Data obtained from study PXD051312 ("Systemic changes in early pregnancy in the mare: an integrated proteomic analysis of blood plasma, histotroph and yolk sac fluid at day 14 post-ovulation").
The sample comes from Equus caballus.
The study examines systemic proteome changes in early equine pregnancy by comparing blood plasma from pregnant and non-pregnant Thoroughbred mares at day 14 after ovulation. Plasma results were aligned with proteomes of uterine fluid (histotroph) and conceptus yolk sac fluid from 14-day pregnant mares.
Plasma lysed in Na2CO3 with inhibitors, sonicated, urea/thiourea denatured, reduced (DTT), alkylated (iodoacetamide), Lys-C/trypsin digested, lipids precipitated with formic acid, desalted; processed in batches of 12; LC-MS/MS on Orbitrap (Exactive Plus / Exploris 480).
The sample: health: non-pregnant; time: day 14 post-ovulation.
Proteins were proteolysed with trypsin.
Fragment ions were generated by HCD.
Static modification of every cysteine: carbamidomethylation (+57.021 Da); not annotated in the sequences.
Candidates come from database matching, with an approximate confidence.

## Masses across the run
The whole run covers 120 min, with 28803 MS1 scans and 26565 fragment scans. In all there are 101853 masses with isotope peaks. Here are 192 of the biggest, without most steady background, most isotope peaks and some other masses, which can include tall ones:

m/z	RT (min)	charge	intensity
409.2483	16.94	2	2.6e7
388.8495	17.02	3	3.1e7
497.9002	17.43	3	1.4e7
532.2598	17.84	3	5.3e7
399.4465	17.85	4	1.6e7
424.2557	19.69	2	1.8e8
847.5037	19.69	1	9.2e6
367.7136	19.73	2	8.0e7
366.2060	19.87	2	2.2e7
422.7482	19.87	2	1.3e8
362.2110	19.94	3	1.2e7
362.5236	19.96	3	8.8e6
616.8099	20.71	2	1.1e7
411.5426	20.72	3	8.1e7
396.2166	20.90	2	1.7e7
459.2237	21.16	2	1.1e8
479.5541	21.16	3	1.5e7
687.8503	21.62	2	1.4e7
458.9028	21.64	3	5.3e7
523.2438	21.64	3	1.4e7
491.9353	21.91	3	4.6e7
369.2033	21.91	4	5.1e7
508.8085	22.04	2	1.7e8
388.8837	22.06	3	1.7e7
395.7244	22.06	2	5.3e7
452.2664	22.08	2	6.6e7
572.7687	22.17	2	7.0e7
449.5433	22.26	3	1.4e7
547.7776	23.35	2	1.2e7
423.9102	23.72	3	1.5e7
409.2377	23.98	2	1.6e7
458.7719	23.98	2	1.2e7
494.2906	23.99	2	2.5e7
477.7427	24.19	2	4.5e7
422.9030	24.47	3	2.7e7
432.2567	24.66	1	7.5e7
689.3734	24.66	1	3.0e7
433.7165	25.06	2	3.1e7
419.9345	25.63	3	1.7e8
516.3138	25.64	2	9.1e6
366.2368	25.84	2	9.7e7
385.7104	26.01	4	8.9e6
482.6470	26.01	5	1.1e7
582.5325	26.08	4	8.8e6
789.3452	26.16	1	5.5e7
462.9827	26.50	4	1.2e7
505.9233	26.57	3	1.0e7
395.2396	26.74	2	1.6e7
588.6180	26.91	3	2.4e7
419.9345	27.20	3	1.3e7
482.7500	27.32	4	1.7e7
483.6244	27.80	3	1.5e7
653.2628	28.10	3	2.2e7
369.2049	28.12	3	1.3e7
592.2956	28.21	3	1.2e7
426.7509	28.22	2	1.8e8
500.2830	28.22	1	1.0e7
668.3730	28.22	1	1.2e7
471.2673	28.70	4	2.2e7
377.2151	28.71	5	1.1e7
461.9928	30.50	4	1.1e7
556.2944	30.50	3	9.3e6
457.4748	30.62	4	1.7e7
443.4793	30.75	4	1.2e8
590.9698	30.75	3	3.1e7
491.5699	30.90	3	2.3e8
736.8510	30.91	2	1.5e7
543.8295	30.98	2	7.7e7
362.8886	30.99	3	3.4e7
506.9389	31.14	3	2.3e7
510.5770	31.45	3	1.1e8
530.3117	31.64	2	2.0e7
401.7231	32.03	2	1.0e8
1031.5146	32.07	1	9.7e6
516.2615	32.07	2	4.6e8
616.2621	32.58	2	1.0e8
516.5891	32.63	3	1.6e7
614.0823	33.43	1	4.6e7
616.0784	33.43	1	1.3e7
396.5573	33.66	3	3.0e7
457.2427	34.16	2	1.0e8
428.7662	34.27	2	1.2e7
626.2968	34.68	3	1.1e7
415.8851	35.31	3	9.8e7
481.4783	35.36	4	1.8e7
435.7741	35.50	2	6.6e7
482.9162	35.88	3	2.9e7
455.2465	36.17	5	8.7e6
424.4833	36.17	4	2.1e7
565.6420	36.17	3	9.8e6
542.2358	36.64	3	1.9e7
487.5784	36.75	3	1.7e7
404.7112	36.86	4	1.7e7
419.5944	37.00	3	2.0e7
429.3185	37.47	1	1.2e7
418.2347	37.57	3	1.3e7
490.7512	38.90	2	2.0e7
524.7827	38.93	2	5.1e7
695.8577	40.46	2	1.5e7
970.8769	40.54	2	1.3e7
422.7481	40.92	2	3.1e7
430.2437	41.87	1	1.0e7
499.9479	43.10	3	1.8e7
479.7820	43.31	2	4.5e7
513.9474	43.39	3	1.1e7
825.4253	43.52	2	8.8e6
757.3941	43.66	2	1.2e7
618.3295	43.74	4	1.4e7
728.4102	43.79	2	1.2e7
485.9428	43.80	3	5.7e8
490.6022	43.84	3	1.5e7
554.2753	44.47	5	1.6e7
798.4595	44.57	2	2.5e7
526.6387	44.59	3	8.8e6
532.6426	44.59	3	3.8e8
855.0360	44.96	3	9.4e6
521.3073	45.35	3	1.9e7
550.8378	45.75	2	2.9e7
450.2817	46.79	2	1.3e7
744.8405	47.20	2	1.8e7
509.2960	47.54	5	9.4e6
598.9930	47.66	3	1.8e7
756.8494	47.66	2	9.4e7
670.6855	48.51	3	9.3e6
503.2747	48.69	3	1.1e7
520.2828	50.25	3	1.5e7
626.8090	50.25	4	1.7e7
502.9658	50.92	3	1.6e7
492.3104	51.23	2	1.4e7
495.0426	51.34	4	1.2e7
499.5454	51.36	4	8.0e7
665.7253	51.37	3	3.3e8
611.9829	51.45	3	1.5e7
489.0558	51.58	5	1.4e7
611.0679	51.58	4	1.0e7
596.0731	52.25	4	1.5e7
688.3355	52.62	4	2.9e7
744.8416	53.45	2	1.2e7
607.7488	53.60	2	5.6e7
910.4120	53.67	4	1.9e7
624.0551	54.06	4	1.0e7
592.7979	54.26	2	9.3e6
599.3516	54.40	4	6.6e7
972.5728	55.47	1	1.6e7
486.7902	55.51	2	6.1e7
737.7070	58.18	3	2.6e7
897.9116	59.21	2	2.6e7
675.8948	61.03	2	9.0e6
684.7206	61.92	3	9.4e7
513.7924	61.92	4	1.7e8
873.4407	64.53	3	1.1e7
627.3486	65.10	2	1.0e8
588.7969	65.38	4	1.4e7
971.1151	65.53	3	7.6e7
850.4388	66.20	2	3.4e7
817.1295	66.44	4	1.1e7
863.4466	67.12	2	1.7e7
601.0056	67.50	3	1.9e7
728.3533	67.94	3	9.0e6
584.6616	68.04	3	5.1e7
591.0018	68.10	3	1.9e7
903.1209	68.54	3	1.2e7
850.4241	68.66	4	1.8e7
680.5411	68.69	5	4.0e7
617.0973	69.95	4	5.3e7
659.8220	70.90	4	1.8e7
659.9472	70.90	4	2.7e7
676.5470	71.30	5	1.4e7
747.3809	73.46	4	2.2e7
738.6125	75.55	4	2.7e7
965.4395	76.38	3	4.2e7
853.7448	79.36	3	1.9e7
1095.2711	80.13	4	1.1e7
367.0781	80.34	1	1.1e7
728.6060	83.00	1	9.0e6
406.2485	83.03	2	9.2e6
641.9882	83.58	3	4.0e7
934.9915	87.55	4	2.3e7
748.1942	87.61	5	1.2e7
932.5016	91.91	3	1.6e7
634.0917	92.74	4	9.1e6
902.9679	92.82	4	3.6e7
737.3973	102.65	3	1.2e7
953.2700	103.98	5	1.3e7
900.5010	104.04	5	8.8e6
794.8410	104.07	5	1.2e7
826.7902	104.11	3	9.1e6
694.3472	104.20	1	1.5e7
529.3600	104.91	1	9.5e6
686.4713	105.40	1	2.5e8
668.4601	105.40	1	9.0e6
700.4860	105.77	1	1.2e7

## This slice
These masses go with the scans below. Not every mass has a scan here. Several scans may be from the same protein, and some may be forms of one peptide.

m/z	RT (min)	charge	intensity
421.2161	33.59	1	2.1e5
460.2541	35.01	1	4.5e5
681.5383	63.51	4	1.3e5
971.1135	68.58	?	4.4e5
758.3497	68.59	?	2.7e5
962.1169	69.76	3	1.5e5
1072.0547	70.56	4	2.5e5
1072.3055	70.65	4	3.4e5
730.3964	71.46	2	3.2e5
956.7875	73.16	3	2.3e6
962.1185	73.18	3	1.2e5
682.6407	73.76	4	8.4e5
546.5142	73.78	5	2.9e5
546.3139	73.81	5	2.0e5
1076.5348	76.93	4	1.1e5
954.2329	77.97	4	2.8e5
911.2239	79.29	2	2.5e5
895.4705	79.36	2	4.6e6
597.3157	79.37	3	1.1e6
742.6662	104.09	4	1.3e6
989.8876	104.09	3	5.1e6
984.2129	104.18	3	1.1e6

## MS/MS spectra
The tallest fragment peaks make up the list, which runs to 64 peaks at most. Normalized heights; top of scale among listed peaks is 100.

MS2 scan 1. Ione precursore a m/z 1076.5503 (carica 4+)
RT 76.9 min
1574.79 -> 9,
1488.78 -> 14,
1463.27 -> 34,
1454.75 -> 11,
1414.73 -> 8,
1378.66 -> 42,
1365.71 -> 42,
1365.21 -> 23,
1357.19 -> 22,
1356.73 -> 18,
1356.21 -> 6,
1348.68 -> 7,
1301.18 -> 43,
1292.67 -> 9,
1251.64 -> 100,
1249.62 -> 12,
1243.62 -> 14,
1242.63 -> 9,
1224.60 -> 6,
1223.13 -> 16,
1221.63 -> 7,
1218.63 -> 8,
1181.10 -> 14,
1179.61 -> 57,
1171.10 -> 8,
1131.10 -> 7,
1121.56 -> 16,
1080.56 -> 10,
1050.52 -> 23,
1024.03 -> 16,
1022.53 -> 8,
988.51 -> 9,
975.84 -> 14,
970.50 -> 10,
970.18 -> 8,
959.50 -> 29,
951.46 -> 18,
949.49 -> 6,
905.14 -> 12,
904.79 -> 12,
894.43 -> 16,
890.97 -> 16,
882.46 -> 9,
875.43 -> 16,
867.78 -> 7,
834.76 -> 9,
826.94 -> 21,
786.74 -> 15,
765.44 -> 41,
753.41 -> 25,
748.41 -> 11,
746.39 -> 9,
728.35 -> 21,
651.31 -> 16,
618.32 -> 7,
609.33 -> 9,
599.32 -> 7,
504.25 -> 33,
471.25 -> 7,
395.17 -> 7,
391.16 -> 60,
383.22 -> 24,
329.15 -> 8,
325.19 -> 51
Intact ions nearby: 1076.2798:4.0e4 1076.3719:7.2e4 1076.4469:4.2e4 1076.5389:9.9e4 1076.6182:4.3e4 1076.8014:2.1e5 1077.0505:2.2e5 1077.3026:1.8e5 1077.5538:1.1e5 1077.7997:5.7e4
Proposed peptides:
  DFQLFKDGVAQEPVQVGSPTIEHQFPLGAVTSDTRGLYR | 99%
What each peak is: 325.19 [internal PVQ]; 329.15 [internal AQE]; 383.22 [y6++]; 391.16 [b3+]; 504.25 [b4+]; 651.31 [b5+]; 748.41 [y6-NH3+]; 753.41 [y14++]; 765.44 [y6+]; 786.74 [y21+++]; 826.94 [y15++]; 834.76 [y23+++]; 867.78 [y24+++]; 882.46 [y16-NH3++]; 890.97 [y16++]; 894.43 [b7+]; 949.49 [y8-H2O+]; 951.46 [b8+]; 959.50 [y17++]; 975.84 [y27+++]; 1022.53 [a9+]; 1024.03 [y18++]; 1050.52 [b9+]; 1080.56 [y19++]; 1121.56 [b10+]; 1131.10 [y20++]; 1171.10 [y21-NH3++]; 1179.61 [y21++]; 1221.63 [y11-NH3+]; 1223.13 [y22++]; 1242.63 [y23-H2O++]; 1249.62 [b11+]; 1251.64 [y23++]; 1292.67 [y24-NH3++]; 1301.18 [y24++]; 1356.21 [y25-H2O++]; 1365.21 [y25++]; 1365.71 [y25++ isotope]; 1378.66 [b12+]; 1414.73 [y26++]; 1454.75 [y27-NH3++]; 1463.27 [y27++]; 1488.78 [y14-NH3+]; 1574.79 [b14+]

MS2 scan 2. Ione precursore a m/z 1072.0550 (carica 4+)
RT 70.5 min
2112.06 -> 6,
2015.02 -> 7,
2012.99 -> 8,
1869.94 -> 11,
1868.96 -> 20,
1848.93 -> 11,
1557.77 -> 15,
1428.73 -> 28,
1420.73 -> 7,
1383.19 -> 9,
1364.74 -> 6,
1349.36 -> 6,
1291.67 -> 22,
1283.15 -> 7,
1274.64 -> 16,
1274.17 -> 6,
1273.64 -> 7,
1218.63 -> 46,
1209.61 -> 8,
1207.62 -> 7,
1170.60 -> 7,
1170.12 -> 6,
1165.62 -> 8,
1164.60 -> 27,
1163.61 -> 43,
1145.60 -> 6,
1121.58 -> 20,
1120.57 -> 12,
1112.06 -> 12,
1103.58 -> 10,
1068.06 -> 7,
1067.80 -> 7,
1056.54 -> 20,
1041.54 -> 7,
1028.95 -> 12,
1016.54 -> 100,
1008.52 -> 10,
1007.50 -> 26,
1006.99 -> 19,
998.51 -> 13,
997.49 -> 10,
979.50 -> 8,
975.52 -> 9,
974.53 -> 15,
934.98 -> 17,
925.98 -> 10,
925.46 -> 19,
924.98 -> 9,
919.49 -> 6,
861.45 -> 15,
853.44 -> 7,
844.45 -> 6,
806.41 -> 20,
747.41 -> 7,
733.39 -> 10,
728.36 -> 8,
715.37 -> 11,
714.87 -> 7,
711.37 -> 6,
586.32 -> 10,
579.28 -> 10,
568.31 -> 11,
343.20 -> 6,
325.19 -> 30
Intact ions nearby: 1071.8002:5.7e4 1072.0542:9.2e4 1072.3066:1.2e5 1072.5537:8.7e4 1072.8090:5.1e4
Proposed peptides:
  LQTKDFQLFKDGVAQEPVQVGSPTIEHQFPLGAVTSDTR isolated at M+1 | 98%
What each peak is: 325.19 [b3-H2O+]; 343.20 [b3+]; 568.31 [b5-H2O+]; 579.28 [y5+]; 586.32 [b5+]; 711.37 [b12++]; 714.87 [y13++]; 715.37 [b6-H2O+]; 733.39 [b6+]; 806.41 [y8+]; 861.45 [b7+]; 919.49 [y9+]; 924.98 [b16++]; 925.98 [y17-H2O++]; 934.98 [y17++]; 974.53 [b8+]; 998.51 [b27+++]; 1006.99 [y19++]; 1007.50 [y19++ isotope]; 1016.54 [y10+]; 1056.54 [y20++]; 1103.58 [b9-H2O+]; 1112.06 [y21-NH3++]; 1120.57 [y21++]; 1121.58 [b9+]; 1145.60 [y11-H2O+]; 1163.61 [y11+]; 1170.12 [y22++]; 1209.61 [y23-H2O++]; 1218.63 [y23++]; 1273.64 [y12-H2O+]; 1274.17 [y24-H2O++]; 1274.64 [y12-NH3+]; 1283.15 [y24++]; 1291.67 [y12+]; 1364.74 [b11+]; 1428.73 [y13+]; 1557.77 [y14+]; 1848.93 [b16+]; 1868.96 [y17+]; 2012.99 [y19+]; 2112.06 [y20+]

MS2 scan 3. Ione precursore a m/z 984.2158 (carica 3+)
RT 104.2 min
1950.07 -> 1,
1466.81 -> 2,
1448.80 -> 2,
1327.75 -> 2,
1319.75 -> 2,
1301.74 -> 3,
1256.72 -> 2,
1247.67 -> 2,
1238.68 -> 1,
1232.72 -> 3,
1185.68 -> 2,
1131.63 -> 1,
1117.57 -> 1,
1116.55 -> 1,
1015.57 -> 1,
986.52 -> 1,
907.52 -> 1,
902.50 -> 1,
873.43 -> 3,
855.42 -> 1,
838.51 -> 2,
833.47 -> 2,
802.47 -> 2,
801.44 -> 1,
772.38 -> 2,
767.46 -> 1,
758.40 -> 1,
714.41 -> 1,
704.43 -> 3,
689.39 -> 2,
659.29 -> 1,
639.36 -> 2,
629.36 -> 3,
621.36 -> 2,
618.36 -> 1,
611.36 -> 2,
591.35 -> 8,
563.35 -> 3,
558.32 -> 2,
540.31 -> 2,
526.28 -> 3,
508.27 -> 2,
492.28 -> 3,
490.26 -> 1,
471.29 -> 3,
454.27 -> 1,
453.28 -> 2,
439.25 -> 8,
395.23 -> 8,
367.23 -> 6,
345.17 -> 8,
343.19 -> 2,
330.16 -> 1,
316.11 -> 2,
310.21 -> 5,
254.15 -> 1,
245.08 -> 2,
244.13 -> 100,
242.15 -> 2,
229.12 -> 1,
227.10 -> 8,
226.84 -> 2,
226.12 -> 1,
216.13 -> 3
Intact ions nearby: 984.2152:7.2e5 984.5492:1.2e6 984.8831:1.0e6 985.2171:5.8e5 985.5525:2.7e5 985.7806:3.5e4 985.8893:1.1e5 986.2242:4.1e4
Proposed peptides:
  [Gln->pyro-Glu]-QGLLPVLESLKASFLAAIDEASKQLTPQ | 90%
What each peak is: 216.13 [internal SK]; 226.12 [y2-H2O+]; 227.10 [y2-NH3+]; 229.12 [internal ID]; 242.15 [internal QL]; 244.13 [y2+]; 254.15 [a3+]; 310.21 [internal LPV]; 316.11 [internal DEA]; 330.16 [internal LES]; 343.19 [internal QLT]; 345.17 [y3+]; 367.23 [a4+]; 395.23 [b4+]; 439.25 [internal PVLE]; 471.29 [internal KQLT]; 492.28 [b5+]; 526.28 [internal PVLES]; 563.35 [a6+]; 591.35 [b6+]; 639.36 [internal PVLESL]; 704.43 [b7+]; 714.41 [y6+]; 801.44 [y7+]; 833.47 [b8+]; 902.50 [b9-H2O+]; 1015.57 [b10-H2O+]; 1116.55 [y10+]; 1232.72 [b12+]; 1301.74 [b13-H2O+]; 1319.75 [b13+]; 1448.80 [b14-H2O+]; 1466.81 [b14+]; 1950.07 [b19+]

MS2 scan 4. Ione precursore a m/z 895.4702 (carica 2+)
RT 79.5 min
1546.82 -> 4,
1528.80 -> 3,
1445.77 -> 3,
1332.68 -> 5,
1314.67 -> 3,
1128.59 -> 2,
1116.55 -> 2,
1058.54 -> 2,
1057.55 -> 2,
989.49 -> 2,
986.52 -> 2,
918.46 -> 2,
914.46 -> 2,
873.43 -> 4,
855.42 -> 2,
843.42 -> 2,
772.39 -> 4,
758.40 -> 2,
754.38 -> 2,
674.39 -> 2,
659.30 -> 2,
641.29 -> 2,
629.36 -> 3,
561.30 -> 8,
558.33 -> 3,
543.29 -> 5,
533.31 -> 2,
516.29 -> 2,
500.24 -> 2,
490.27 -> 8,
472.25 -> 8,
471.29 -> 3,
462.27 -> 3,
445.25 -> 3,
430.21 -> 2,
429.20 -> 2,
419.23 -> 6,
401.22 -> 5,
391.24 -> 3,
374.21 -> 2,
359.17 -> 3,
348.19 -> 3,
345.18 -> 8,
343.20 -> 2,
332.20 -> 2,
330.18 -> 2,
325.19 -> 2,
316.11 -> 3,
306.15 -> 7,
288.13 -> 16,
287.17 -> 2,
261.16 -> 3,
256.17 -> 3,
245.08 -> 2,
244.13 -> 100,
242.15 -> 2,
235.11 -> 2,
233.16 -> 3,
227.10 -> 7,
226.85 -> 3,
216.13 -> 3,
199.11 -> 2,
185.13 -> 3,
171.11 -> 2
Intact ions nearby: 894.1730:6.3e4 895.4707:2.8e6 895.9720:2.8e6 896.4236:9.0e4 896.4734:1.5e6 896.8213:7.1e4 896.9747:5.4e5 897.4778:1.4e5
Against scan 3, the neutral mass is about 1160.70 Da lighter. The peaks in common include that scan's y2+, y3+ and y10+.
Proposed peptides:
  ASFLAAIDEASKQLTPQ | 99%
What each peak is: 171.11 [internal TP-CO]; 185.13 [internal LA]; 199.11 [internal TP]; 216.13 [internal SK]; 227.10 [y2-NH3+]; 233.16 [internal FL-CO]; 235.11 [internal SF]; 242.15 [internal QL]; 244.13 [y2+]; 245.08 [internal DE]; 256.17 [internal LAA]; 261.16 [internal FL]; 287.17 [internal ASK]; 288.13 [b3-H2O+]; 306.15 [b3+]; 316.11 [internal DEA]; 325.19 [internal QLT-H2O]; 330.18 [internal SFL-H2O]; 343.20 [internal QLT]; 345.18 [y3+]; 348.19 [internal SFL]; 391.24 [a4+]; 401.22 [b4-H2O+]; 419.23 [b4+]; 429.20 [internal AIDE]; 462.27 [a5+]; 471.29 [internal KQLT]; 472.25 [b5-H2O+]; 490.27 [b5+]; 533.31 [a6+]; 543.29 [b6-H2O+]; 561.30 [b6+]; 674.39 [b7+]; 918.46 [b9+]; 989.49 [b10+]; 1116.55 [y10+]; 1314.67 [b13-H2O+]; 1332.68 [b13+]; 1445.77 [b14+]; 1528.80 [b15-H2O+]; 1546.82 [b15+]

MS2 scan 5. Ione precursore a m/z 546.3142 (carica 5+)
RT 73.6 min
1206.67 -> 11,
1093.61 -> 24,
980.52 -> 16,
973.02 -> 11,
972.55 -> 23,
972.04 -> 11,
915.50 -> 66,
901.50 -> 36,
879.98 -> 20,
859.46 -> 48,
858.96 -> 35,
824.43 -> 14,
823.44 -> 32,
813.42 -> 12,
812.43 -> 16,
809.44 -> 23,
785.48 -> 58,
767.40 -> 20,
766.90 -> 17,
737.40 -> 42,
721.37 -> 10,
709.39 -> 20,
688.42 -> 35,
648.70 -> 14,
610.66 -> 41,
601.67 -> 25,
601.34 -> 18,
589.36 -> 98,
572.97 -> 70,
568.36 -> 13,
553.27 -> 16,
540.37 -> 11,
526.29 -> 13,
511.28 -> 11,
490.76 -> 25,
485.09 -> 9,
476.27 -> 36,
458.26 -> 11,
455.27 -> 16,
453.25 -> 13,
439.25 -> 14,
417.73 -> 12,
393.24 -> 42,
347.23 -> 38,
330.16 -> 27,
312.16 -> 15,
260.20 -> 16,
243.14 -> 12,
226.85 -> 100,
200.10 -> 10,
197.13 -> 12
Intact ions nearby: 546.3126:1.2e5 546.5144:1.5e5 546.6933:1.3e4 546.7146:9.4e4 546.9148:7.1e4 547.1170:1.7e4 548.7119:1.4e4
Proposed peptides:
  ALSEKAHPALEDLRQGLLPVLESLK | 99%
What each peak is: 197.13 [internal PV]; 243.14 [internal LE]; 260.20 [y2+]; 312.16 [internal LSE-H2O]; 330.16 [internal LSE]; 347.23 [y3+]; 393.24 [y7++]; 417.73 [b8++]; 453.25 [b9++]; 455.27 [internal LRQG]; 458.26 [y4-H2O+]; 476.27 [y4+]; 511.28 [b14+++]; 526.29 [internal PVLES]; 572.97 [b16+++]; 589.36 [y5+]; 610.66 [b17+++]; 688.42 [y6+]; 737.40 [b7+]; 785.48 [y7+]; 858.96 [b16++]; 859.46 [b16++ isotope]; 915.50 [b17++]; 972.04 [b18++]

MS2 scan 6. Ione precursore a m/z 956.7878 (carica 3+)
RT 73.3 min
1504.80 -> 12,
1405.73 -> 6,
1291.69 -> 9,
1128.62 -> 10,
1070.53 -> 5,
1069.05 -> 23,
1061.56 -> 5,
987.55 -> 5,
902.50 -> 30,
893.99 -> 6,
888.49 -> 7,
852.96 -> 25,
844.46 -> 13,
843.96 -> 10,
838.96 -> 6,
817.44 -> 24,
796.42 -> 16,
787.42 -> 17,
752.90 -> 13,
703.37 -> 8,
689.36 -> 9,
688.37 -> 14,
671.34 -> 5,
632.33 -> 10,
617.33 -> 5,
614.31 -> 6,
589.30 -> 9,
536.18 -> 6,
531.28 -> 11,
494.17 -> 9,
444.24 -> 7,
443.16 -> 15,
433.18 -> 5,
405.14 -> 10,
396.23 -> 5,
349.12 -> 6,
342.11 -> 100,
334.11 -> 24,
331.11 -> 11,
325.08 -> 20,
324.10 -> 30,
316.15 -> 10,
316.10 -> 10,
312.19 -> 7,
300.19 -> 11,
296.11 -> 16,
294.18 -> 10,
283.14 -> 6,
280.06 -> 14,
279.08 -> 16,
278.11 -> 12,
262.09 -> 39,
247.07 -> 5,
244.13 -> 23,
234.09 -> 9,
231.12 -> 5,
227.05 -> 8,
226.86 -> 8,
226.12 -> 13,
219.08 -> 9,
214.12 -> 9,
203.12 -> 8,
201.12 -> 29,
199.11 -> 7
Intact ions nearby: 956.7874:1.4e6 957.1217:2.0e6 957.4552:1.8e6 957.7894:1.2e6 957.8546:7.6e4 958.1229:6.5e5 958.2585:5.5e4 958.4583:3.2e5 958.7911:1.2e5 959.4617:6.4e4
Proposed peptides:
  TVDKSTGKPTLYNVSLVMSDMASTCY | 99%
What each peak is: 199.11 [internal PT]; 201.12 [b2+]; 203.12 [internal VM-CO]; 214.12 [internal NV]; 219.08 [internal MS]; 231.12 [internal VM]; 234.09 [internal TC-CO]; 244.13 [internal DK]; 247.07 [internal DM]; 262.09 [internal TC]; 278.11 [internal YN]; 294.18 [internal PTL-H2O]; 300.19 [internal VSL]; 312.19 [internal PTL]; 316.10 [internal MSD-H2O]; 316.15 [b3+]; 324.10 [y2-H2O+]; 331.11 [internal STC-H2O]; 334.11 [internal MSD]; 342.11 [y2+]; 349.12 [internal STC]; 405.14 [internal SDMA]; 433.18 [internal VMSD]; 443.16 [y3+]; 444.24 [b4+]; 531.28 [b5+]; 589.30 [internal PTLYN]; 614.31 [b6-H2O+]; 632.33 [b6+]; 671.34 [b7-H2O+]; 688.37 [internal PTLYNV]; 703.37 [b13++]; 752.90 [b14++]; 787.42 [b15-H2O++]; 796.42 [b15++]; 817.44 [b8+]; 843.96 [b16-H2O++]; 844.46 [b16-NH3++]; 852.96 [b16++]; 893.99 [b17-NH3++]; 902.50 [b17++]; 1069.05 [b20++]; 1128.62 [b11+]; 1291.69 [b12+]; 1405.73 [b13+]; 1504.80 [b14+]

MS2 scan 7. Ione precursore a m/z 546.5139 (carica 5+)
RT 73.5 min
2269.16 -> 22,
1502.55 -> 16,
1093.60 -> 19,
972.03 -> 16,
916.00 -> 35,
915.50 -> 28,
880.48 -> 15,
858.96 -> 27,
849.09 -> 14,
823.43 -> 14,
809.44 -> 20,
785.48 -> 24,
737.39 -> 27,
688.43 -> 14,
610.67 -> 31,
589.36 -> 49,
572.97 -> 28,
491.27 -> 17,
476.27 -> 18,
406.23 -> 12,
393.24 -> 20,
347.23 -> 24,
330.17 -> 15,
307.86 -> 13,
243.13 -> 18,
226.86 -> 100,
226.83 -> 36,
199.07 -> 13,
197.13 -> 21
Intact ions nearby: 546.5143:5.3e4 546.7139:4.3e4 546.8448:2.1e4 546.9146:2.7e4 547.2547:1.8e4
Proposed peptides:
  ALSEKAHPALEDLRQGLLPVLESLK isolated at M+1 | 90%
What each peak is: 197.13 [internal PV]; 243.13 [internal LE]; 330.17 [internal LSE]; 347.23 [y3+]; 393.24 [y7++]; 476.27 [y4+]; 572.97 [b16+++]; 589.36 [y5+]; 610.67 [b17+++]; 688.43 [y6+]; 737.39 [b7+]; 785.48 [y7+]; 858.96 [b16++]; 915.50 [b17++]; 916.00 [b17++ isotope]; 972.03 [b18++]

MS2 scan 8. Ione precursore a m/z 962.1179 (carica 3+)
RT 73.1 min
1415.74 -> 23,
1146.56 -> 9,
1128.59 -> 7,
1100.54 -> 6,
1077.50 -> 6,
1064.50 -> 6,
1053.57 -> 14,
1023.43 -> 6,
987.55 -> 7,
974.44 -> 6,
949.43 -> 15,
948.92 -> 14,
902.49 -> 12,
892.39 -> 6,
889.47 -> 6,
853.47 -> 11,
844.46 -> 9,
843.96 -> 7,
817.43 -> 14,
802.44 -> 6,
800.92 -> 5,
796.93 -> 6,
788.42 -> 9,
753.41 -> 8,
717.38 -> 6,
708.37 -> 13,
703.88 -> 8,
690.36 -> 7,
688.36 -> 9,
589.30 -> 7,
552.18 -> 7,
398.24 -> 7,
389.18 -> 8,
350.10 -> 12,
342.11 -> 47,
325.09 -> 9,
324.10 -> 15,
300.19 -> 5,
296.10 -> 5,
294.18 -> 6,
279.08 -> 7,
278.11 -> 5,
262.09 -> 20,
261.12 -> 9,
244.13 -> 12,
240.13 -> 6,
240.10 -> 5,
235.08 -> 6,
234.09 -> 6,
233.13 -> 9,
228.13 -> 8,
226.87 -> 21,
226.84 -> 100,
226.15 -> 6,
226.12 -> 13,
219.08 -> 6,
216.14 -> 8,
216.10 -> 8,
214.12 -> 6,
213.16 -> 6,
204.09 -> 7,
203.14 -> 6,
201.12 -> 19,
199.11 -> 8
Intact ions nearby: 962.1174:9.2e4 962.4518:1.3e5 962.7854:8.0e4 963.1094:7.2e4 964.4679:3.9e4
Proposed peptides:
  TVDKSTGKPTLYNVSLVMSDM[Oxidation]ASTCY | 30%
  TVDKSTGKPTLYNVSLVM[Oxidation]SDMASTCY | 30%
What each peak is under the best match: 201.12 [b2+]; 324.10 [y2-H2O+]; 342.11 [y2+]; 817.43 [b8+]; 843.96 [b16-H2O++]; 844.46 [b16-NH3++]; 902.49 [b17++]

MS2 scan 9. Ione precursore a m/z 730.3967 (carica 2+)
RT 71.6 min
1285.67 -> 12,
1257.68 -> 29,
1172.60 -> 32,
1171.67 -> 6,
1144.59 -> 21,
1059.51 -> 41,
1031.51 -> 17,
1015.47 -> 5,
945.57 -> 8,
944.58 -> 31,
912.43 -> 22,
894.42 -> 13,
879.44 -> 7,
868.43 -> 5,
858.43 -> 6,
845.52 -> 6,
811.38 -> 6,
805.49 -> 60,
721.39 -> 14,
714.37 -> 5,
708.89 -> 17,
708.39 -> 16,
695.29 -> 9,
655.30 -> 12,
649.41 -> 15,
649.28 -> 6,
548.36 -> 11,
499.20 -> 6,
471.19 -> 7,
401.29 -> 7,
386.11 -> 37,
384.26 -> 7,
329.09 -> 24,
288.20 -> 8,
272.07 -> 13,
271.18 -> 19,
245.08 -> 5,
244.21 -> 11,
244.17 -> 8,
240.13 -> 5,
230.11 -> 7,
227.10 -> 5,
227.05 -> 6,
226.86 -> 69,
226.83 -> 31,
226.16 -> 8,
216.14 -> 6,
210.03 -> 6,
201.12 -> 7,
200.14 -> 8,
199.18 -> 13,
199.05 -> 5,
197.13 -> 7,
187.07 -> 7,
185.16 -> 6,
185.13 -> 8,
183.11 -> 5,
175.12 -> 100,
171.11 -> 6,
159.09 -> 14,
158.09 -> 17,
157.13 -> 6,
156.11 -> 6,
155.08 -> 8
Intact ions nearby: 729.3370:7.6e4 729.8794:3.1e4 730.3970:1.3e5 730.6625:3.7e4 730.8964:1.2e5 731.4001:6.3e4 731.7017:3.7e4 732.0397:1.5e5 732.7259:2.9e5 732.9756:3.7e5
Proposed peptides:
  CQ[Ammonia-loss]GGLRGVTFLLR | 75%
What each peak is: 158.09 [y1-NH3+]; 171.11 [internal GL]; 175.12 [y1+]; 183.11 [internal VT-H2O]; 201.12 [internal VT]; 271.18 [y2-NH3+]; 272.07 [b2+]; 288.20 [y2+]; 329.09 [b3+]; 384.26 [y3-NH3+]; 386.11 [b4+]; 401.29 [y3+]; 499.20 [b5+]; 548.36 [y4+]; 649.41 [y5+]; 655.30 [b6+]; 695.29 [b7-NH3+]; 721.39 [p-H2O++]; 805.49 [y7+]; 811.38 [b8+]; 894.42 [b9-H2O+]; 912.43 [b9+]; 944.58 [y8-NH3+]; 1031.51 [a10+]; 1059.51 [b10+]; 1144.59 [a11+]; 1172.60 [b11+]; 1257.68 [a12+]; 1285.67 [b12+]

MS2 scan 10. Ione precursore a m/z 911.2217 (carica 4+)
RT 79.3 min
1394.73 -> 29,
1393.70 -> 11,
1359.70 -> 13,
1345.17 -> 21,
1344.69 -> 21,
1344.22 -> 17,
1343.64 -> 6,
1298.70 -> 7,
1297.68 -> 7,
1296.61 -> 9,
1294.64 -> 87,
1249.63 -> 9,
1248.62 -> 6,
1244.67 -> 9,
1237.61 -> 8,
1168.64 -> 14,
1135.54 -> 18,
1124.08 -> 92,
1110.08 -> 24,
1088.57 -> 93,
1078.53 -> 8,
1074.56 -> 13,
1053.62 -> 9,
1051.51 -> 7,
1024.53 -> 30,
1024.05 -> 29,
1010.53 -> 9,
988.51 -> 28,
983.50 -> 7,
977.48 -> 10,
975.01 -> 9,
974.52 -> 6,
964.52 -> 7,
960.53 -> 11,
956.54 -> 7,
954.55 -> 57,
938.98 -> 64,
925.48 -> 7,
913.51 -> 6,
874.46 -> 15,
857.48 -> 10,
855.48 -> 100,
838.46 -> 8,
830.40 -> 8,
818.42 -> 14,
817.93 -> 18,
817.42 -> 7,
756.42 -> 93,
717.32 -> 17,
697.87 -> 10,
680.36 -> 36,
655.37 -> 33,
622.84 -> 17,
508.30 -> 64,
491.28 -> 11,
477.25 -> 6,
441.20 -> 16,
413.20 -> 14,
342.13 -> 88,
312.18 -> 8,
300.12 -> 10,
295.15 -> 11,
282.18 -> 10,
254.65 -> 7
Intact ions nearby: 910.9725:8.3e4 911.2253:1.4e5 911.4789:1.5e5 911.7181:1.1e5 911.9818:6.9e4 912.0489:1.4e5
Proposed peptides:
  GVTFLLRREGDDQFLEVAEAPEDVVVTFPVHR isolated at M+1 | 99%
What each peak is: 254.65 [y4++]; 295.15 [y2-NH3+]; 312.18 [y2+]; 342.13 [internal PED]; 441.20 [internal PEDV]; 491.28 [y4-NH3+]; 508.30 [y4+]; 622.84 [b11++]; 655.37 [y5+]; 680.36 [b12++]; 697.87 [y12++]; 756.42 [y6+]; 817.93 [b14++]; 838.46 [y7-NH3+]; 855.48 [y7+]; 874.46 [b15++]; 938.98 [b16++]; 954.55 [y8+]; 988.51 [b17++]; 1024.05 [b18++]; 1053.62 [y9+]; 1088.57 [b19++]; 1124.08 [b20++]; 1168.64 [y10+]; 1244.67 [b11+]; 1294.64 [b23++]; 1297.68 [y11+]; 1359.70 [b12+]; 1393.70 [b25++]; 1394.73 [y12+]

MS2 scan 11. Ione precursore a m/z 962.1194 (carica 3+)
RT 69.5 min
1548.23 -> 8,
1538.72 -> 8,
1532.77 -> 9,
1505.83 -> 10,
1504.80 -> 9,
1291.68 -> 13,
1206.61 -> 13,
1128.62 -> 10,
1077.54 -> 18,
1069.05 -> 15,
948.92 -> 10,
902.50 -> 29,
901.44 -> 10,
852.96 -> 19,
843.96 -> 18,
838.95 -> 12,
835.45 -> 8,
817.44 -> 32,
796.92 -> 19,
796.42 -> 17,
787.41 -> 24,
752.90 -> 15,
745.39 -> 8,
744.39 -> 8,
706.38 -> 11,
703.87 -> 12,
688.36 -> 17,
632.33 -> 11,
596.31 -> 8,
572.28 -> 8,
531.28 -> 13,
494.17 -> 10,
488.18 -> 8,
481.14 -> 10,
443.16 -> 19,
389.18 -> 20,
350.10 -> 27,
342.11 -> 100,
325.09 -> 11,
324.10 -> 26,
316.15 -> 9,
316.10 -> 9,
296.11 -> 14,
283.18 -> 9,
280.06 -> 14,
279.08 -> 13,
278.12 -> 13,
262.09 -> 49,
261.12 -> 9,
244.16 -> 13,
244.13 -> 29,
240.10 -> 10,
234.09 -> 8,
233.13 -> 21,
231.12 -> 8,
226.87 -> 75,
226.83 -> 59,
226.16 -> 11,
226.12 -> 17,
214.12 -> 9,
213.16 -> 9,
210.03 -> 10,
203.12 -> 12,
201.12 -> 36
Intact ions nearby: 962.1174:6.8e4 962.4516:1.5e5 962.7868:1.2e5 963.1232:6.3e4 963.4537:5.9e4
Relative to scan 6, this peptide measures about 15.99 Da heavier. Shared peaks include that scan's b14+, b14++, b15++, b16++, b17++, b20++, y2+ and y3+.
Proposed peptides:
  TVDKSTGKPTLYNVSLVMSDM[Oxidation]ASTCY | 90%
  TVDKSTGKPTLYNVSLVM[Oxidation]SDMASTCY | 10%
What each peak is under the best match: 201.12 [b2+]; 283.18 [internal GKP]; 316.15 [b3+]; 324.10 [y2-H2O+]; 342.11 [y2+]; 350.10 [internal SDM[Oxidation]]; 443.16 [y3+]; 531.28 [b5+]; 632.33 [b6+]; 744.39 [b14-NH3++]; 752.90 [b14++]; 787.41 [b15-H2O++]; 796.42 [b15++]; 796.92 [b15++ isotope]; 817.44 [b8+]; 843.96 [b16-H2O++]; 852.96 [b16++]; 902.50 [b17++]; 1069.05 [b20++]; 1128.62 [b11+]; 1291.68 [b12+]; 1504.80 [b14+]

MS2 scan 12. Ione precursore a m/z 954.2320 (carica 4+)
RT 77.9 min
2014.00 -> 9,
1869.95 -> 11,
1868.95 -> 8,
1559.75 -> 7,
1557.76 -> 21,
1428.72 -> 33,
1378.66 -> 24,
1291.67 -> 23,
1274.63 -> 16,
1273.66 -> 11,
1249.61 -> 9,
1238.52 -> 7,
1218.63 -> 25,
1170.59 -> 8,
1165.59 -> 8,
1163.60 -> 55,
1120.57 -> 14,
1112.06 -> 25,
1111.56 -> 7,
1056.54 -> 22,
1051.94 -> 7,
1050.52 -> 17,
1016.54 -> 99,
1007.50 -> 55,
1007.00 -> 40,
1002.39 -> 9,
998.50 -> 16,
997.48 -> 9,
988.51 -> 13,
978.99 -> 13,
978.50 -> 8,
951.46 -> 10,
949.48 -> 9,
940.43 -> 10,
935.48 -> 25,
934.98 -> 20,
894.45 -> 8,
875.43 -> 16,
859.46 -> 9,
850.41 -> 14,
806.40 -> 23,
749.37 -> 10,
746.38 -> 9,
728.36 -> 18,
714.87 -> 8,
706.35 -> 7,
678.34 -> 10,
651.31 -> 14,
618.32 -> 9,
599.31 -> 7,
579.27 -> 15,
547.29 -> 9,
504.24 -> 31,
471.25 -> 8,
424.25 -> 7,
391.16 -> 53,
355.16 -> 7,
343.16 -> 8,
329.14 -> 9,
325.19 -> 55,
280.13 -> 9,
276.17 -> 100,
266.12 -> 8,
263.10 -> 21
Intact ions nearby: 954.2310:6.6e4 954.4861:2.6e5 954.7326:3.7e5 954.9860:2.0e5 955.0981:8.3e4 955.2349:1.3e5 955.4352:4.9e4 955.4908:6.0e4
Against scan 1, this peptide measures about 489.27 Da lighter. Shared peaks include that scan's b3+, b4+, b5+, b7+, b8+, b9+, b11+ and b12+. Shifted by that mass, divided by the ion's charge: scan 1's y6+ to 276.17 (y2+ here), y17++ to 714.87 (y13++ here), y21++ to 934.98 (y17++ here), y22++ to 978.50 (y18++ here), y23++ to 1007.00 (y19++ here).
Proposed peptides:
  DFQLFKDGVAQEPVQVGSPTIEHQFPLGAVTSDTR | 99%
What each peak is: 263.10 [b2+]; 266.12 [internal HQ]; 276.17 [y2+]; 325.19 [internal PVQ]; 329.14 [internal AQE]; 343.16 [internal DGVA]; 355.16 [internal QEP]; 391.16 [b3+]; 424.25 [internal PVQV]; 504.24 [b4+]; 579.27 [y5+]; 651.31 [b5+]; 678.34 [y6+]; 706.35 [y13-NH3++]; 714.87 [y13++]; 749.37 [y7+]; 806.40 [y8+]; 894.45 [b7+]; 934.98 [y17++]; 935.48 [y17++ isotope]; 951.46 [b8+]; 978.50 [y18++]; 978.99 [y18++ isotope]; 998.50 [y19-NH3++]; 1007.00 [y19++]; 1007.50 [y19++ isotope]; 1016.54 [y10+]; 1050.52 [b9+]; 1056.54 [y20++]; 1111.56 [y21-H2O++]; 1112.06 [y21-NH3++]; 1120.57 [y21++]; 1163.60 [y11+]; 1218.63 [y23++]; 1249.61 [b11+]; 1273.66 [y12-H2O+]; 1274.63 [y12-NH3+]; 1291.67 [y12+]; 1378.66 [b12+]; 1428.72 [y13+]; 1557.76 [y14+]; 1868.95 [y17+]; 1869.95 [y17+ isotope]

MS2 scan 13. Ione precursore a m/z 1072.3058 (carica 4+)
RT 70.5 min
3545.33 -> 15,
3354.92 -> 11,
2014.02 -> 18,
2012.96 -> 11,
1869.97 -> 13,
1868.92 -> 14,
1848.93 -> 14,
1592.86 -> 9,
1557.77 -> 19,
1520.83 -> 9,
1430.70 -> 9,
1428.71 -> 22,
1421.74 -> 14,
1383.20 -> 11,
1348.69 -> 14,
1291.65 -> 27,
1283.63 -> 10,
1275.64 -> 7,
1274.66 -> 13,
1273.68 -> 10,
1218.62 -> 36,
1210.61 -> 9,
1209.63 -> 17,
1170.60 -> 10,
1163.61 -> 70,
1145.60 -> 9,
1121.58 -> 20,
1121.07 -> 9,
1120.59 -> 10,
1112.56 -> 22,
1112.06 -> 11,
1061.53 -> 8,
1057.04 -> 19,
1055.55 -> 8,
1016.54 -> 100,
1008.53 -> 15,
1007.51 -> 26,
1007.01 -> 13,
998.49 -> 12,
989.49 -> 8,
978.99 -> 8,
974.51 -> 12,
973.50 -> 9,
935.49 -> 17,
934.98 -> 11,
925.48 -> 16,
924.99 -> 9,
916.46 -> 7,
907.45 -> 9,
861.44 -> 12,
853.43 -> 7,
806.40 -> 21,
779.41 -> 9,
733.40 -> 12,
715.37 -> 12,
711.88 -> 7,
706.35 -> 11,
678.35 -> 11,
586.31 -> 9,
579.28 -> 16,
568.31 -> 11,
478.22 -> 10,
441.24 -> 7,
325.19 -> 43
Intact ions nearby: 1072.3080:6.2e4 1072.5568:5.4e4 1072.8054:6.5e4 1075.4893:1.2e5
Proposed peptides:
  LQTKDFQLFKDGVAQEPVQVGSPTIEHQFPLGAVTSDTR isolated at M+2 | 98%
What each peak is: 325.19 [b3-H2O+]; 478.22 [y4+]; 568.31 [b5-H2O+]; 579.28 [y5+]; 586.31 [b5+]; 678.35 [y6+]; 706.35 [y13-NH3++]; 715.37 [b6-H2O+]; 733.40 [b6+]; 806.40 [y8+]; 861.44 [b7+]; 916.46 [b16-NH3++]; 924.99 [b16++]; 934.98 [y17++]; 935.49 [y17++ isotope]; 973.50 [b17++]; 974.51 [b8+]; 998.49 [y19-NH3++]; 1007.01 [y19++]; 1007.51 [y19++ isotope]; 1016.54 [y10+]; 1112.06 [y21-NH3++]; 1112.56 [y21-NH3++ isotope]; 1120.59 [y21++]; 1121.58 [b9+]; 1145.60 [y11-H2O+]; 1163.61 [y11+]; 1209.63 [y23-H2O++]; 1218.62 [y23++]; 1273.68 [y12-H2O+]; 1274.66 [y12-NH3+]; 1291.65 [y12+]; 1421.74 [b12+]; 1428.71 [y13+]; 1520.83 [b13+]; 1557.77 [y14+]; 1848.93 [b16+]; 1868.92 [y17+]

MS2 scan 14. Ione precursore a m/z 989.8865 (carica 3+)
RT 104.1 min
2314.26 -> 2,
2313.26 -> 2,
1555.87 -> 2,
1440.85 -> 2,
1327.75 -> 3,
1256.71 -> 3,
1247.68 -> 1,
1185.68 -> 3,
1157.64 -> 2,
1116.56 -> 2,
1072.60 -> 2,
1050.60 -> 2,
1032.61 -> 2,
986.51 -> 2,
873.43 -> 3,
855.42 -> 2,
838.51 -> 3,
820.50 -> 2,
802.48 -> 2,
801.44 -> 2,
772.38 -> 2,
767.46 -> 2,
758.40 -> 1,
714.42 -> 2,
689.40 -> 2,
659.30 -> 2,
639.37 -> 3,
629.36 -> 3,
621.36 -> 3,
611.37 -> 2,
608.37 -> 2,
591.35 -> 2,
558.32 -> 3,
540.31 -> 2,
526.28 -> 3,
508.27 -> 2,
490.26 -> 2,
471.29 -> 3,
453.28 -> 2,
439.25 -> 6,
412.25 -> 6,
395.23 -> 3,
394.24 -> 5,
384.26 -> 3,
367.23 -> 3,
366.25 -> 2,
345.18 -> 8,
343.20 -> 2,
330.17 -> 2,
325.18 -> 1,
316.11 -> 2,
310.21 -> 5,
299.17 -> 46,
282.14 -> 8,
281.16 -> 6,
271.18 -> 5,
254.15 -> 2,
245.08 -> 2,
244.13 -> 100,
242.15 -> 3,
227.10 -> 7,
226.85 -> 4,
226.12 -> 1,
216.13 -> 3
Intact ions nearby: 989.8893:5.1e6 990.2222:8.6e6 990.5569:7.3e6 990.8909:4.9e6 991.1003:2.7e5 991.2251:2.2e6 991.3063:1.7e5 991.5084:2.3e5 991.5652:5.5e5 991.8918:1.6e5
Compared with scan 3, the neutral mass is about 17.01 Da heavier. Recurring here: scan 3's y2+, y3+, y6+, y7+ and y10+. Shifted by that mass: scan 3's b6+ to 608.37.
Proposed peptides:
  QGLLPVLESLKASFLAAIDEASKQLTPQ | 90%
What each peak is: 216.13 [internal SK]; 226.12 [y2-H2O+]; 227.10 [y2-NH3+]; 242.15 [internal QL]; 244.13 [y2+]; 271.18 [a3+]; 281.16 [b3-H2O+]; 282.14 [b3-NH3+]; 299.17 [b3+]; 310.21 [internal LPV]; 316.11 [internal DEA]; 325.18 [internal QLT-H2O]; 330.17 [internal LES]; 343.20 [internal QLT]; 345.18 [y3+]; 384.26 [a4+]; 394.24 [b4-H2O+]; 395.23 [b4-NH3+]; 412.25 [b4+]; 439.25 [internal PVLE]; 471.29 [internal KQLT]; 526.28 [internal PVLES]; 591.35 [b6-NH3+]; 608.37 [b6+]; 639.37 [internal PVLESL]; 714.42 [y6+]; 801.44 [y7+]; 1032.61 [b10-H2O+]; 1116.56 [y10+]

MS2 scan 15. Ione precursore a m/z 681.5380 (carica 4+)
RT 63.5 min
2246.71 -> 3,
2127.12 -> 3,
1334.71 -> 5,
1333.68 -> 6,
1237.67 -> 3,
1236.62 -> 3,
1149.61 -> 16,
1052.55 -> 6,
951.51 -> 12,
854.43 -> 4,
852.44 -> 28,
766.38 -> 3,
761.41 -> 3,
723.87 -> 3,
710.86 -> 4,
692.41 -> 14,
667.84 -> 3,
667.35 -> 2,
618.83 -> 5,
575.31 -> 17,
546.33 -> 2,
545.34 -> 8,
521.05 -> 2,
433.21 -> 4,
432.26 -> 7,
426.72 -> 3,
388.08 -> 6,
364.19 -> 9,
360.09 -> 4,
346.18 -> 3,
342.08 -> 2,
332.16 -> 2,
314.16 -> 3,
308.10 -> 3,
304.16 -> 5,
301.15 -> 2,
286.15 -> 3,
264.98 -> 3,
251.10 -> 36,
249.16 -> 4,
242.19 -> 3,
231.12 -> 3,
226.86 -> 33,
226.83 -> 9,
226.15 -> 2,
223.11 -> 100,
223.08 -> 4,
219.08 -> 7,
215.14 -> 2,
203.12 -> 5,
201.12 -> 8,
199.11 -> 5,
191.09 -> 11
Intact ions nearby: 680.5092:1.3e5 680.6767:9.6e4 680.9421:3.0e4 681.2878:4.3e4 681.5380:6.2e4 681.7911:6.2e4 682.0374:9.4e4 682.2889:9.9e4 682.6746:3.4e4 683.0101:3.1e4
Proposed peptides: unassigned

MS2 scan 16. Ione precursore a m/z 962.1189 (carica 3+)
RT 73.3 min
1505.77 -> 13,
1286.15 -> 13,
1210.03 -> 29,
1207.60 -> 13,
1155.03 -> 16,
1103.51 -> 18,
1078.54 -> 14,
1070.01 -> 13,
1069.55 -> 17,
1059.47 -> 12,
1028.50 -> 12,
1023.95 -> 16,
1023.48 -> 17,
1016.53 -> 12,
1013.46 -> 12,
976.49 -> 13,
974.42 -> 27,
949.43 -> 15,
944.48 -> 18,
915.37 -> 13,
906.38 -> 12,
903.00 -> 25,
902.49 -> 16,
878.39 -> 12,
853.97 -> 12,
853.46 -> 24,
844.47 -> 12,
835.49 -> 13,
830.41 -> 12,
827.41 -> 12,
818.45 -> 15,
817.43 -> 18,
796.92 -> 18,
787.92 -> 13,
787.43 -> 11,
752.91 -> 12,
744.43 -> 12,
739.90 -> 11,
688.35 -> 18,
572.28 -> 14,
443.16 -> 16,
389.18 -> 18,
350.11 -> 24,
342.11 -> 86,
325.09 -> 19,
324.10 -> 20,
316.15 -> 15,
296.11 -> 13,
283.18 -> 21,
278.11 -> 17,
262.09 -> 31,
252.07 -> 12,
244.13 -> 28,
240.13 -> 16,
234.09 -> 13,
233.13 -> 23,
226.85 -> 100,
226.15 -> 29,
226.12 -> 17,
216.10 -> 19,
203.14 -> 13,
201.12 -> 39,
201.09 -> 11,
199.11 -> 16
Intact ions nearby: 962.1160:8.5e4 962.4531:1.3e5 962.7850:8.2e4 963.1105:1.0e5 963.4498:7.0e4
Proposed peptides:
  TVDKSTGKPTLYNVSLVMSDM[Oxidation]ASTCY | 45%
  TVDKSTGKPTLYNVSLVM[Oxidation]SDMASTCY | 40%
What each peak is under the best match: 201.12 [b2+]; 316.15 [b3+]; 324.10 [y2-H2O+]; 342.11 [y2+]; 443.16 [y3+]; 752.91 [b14++]; 787.43 [b15-H2O++]; 787.92 [b15-NH3++]; 902.49 [b17++]; 903.00 [b17++ isotope]

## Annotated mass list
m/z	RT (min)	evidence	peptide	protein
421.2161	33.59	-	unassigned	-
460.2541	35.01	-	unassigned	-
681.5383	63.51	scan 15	unassigned	-
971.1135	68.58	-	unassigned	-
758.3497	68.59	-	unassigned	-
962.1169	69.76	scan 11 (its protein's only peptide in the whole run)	TVDKSTGKPTLYNVSLVMSDM[Oxidation]ASTCY (site uncertain)	IGHM (rests on one peptide)
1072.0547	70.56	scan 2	LQTKDFQLFKDGVAQEPVQVGSPTIEHQFPLGAVTSDTR isolated at M+1	A1BG
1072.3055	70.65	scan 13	LQTKDFQLFKDGVAQEPVQVGSPTIEHQFPLGAVTSDTR isolated at M+2	A1BG
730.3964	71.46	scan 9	CQ[Ammonia-loss]GGLRGVTFLLR (uncertain)	A1BG, if the peptide is right
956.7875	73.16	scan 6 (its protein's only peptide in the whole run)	TVDKSTGKPTLYNVSLVMSDMASTCY	IGHM (rests on one peptide)
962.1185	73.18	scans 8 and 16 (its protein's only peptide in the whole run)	TVDKSTGKPTLYNVSLVMSDM[Oxidation]ASTCY (site uncertain)	IGHM (rests on one peptide)
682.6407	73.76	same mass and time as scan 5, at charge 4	ALSEKAHPALEDLRQGLLPVLESLK	APOA1
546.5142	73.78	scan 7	ALSEKAHPALEDLRQGLLPVLESLK isolated at M+1	APOA1
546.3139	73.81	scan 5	ALSEKAHPALEDLRQGLLPVLESLK	APOA1
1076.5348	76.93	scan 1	DFQLFKDGVAQEPVQVGSPTIEHQFPLGAVTSDTRGLYR	A1BG
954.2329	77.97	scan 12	DFQLFKDGVAQEPVQVGSPTIEHQFPLGAVTSDTR	A1BG
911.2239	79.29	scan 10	GVTFLLRREGDDQFLEVAEAPEDVVVTFPVHR isolated at M+1	A1BG
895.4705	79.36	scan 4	ASFLAAIDEASKQLTPQ	APOA1
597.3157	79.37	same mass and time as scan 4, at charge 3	ASFLAAIDEASKQLTPQ	APOA1
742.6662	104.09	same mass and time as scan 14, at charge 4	QGLLPVLESLKASFLAAIDEASKQLTPQ	APOA1
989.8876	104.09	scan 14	QGLLPVLESLKASFLAAIDEASKQLTPQ	APOA1
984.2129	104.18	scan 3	[Gln->pyro-Glu]-QGLLPVLESLKASFLAAIDEASKQLTPQ	APOA1

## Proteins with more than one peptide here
- Scans 1, 2, 10, 12 and 13: 4 peptides of Alpha-1-B glycoprotein (A1BG, F6VJR6). These scans cover residues 53-95 and 148-179 of its 506 residues. Scan 9 may belong here too.
- Scans 3, 4, 5, 7 and 14: 3 peptides of Apolipoprotein A-I (APOA1, A0A9L0RR06). These scans cover residues 210-251 of its 251 residues.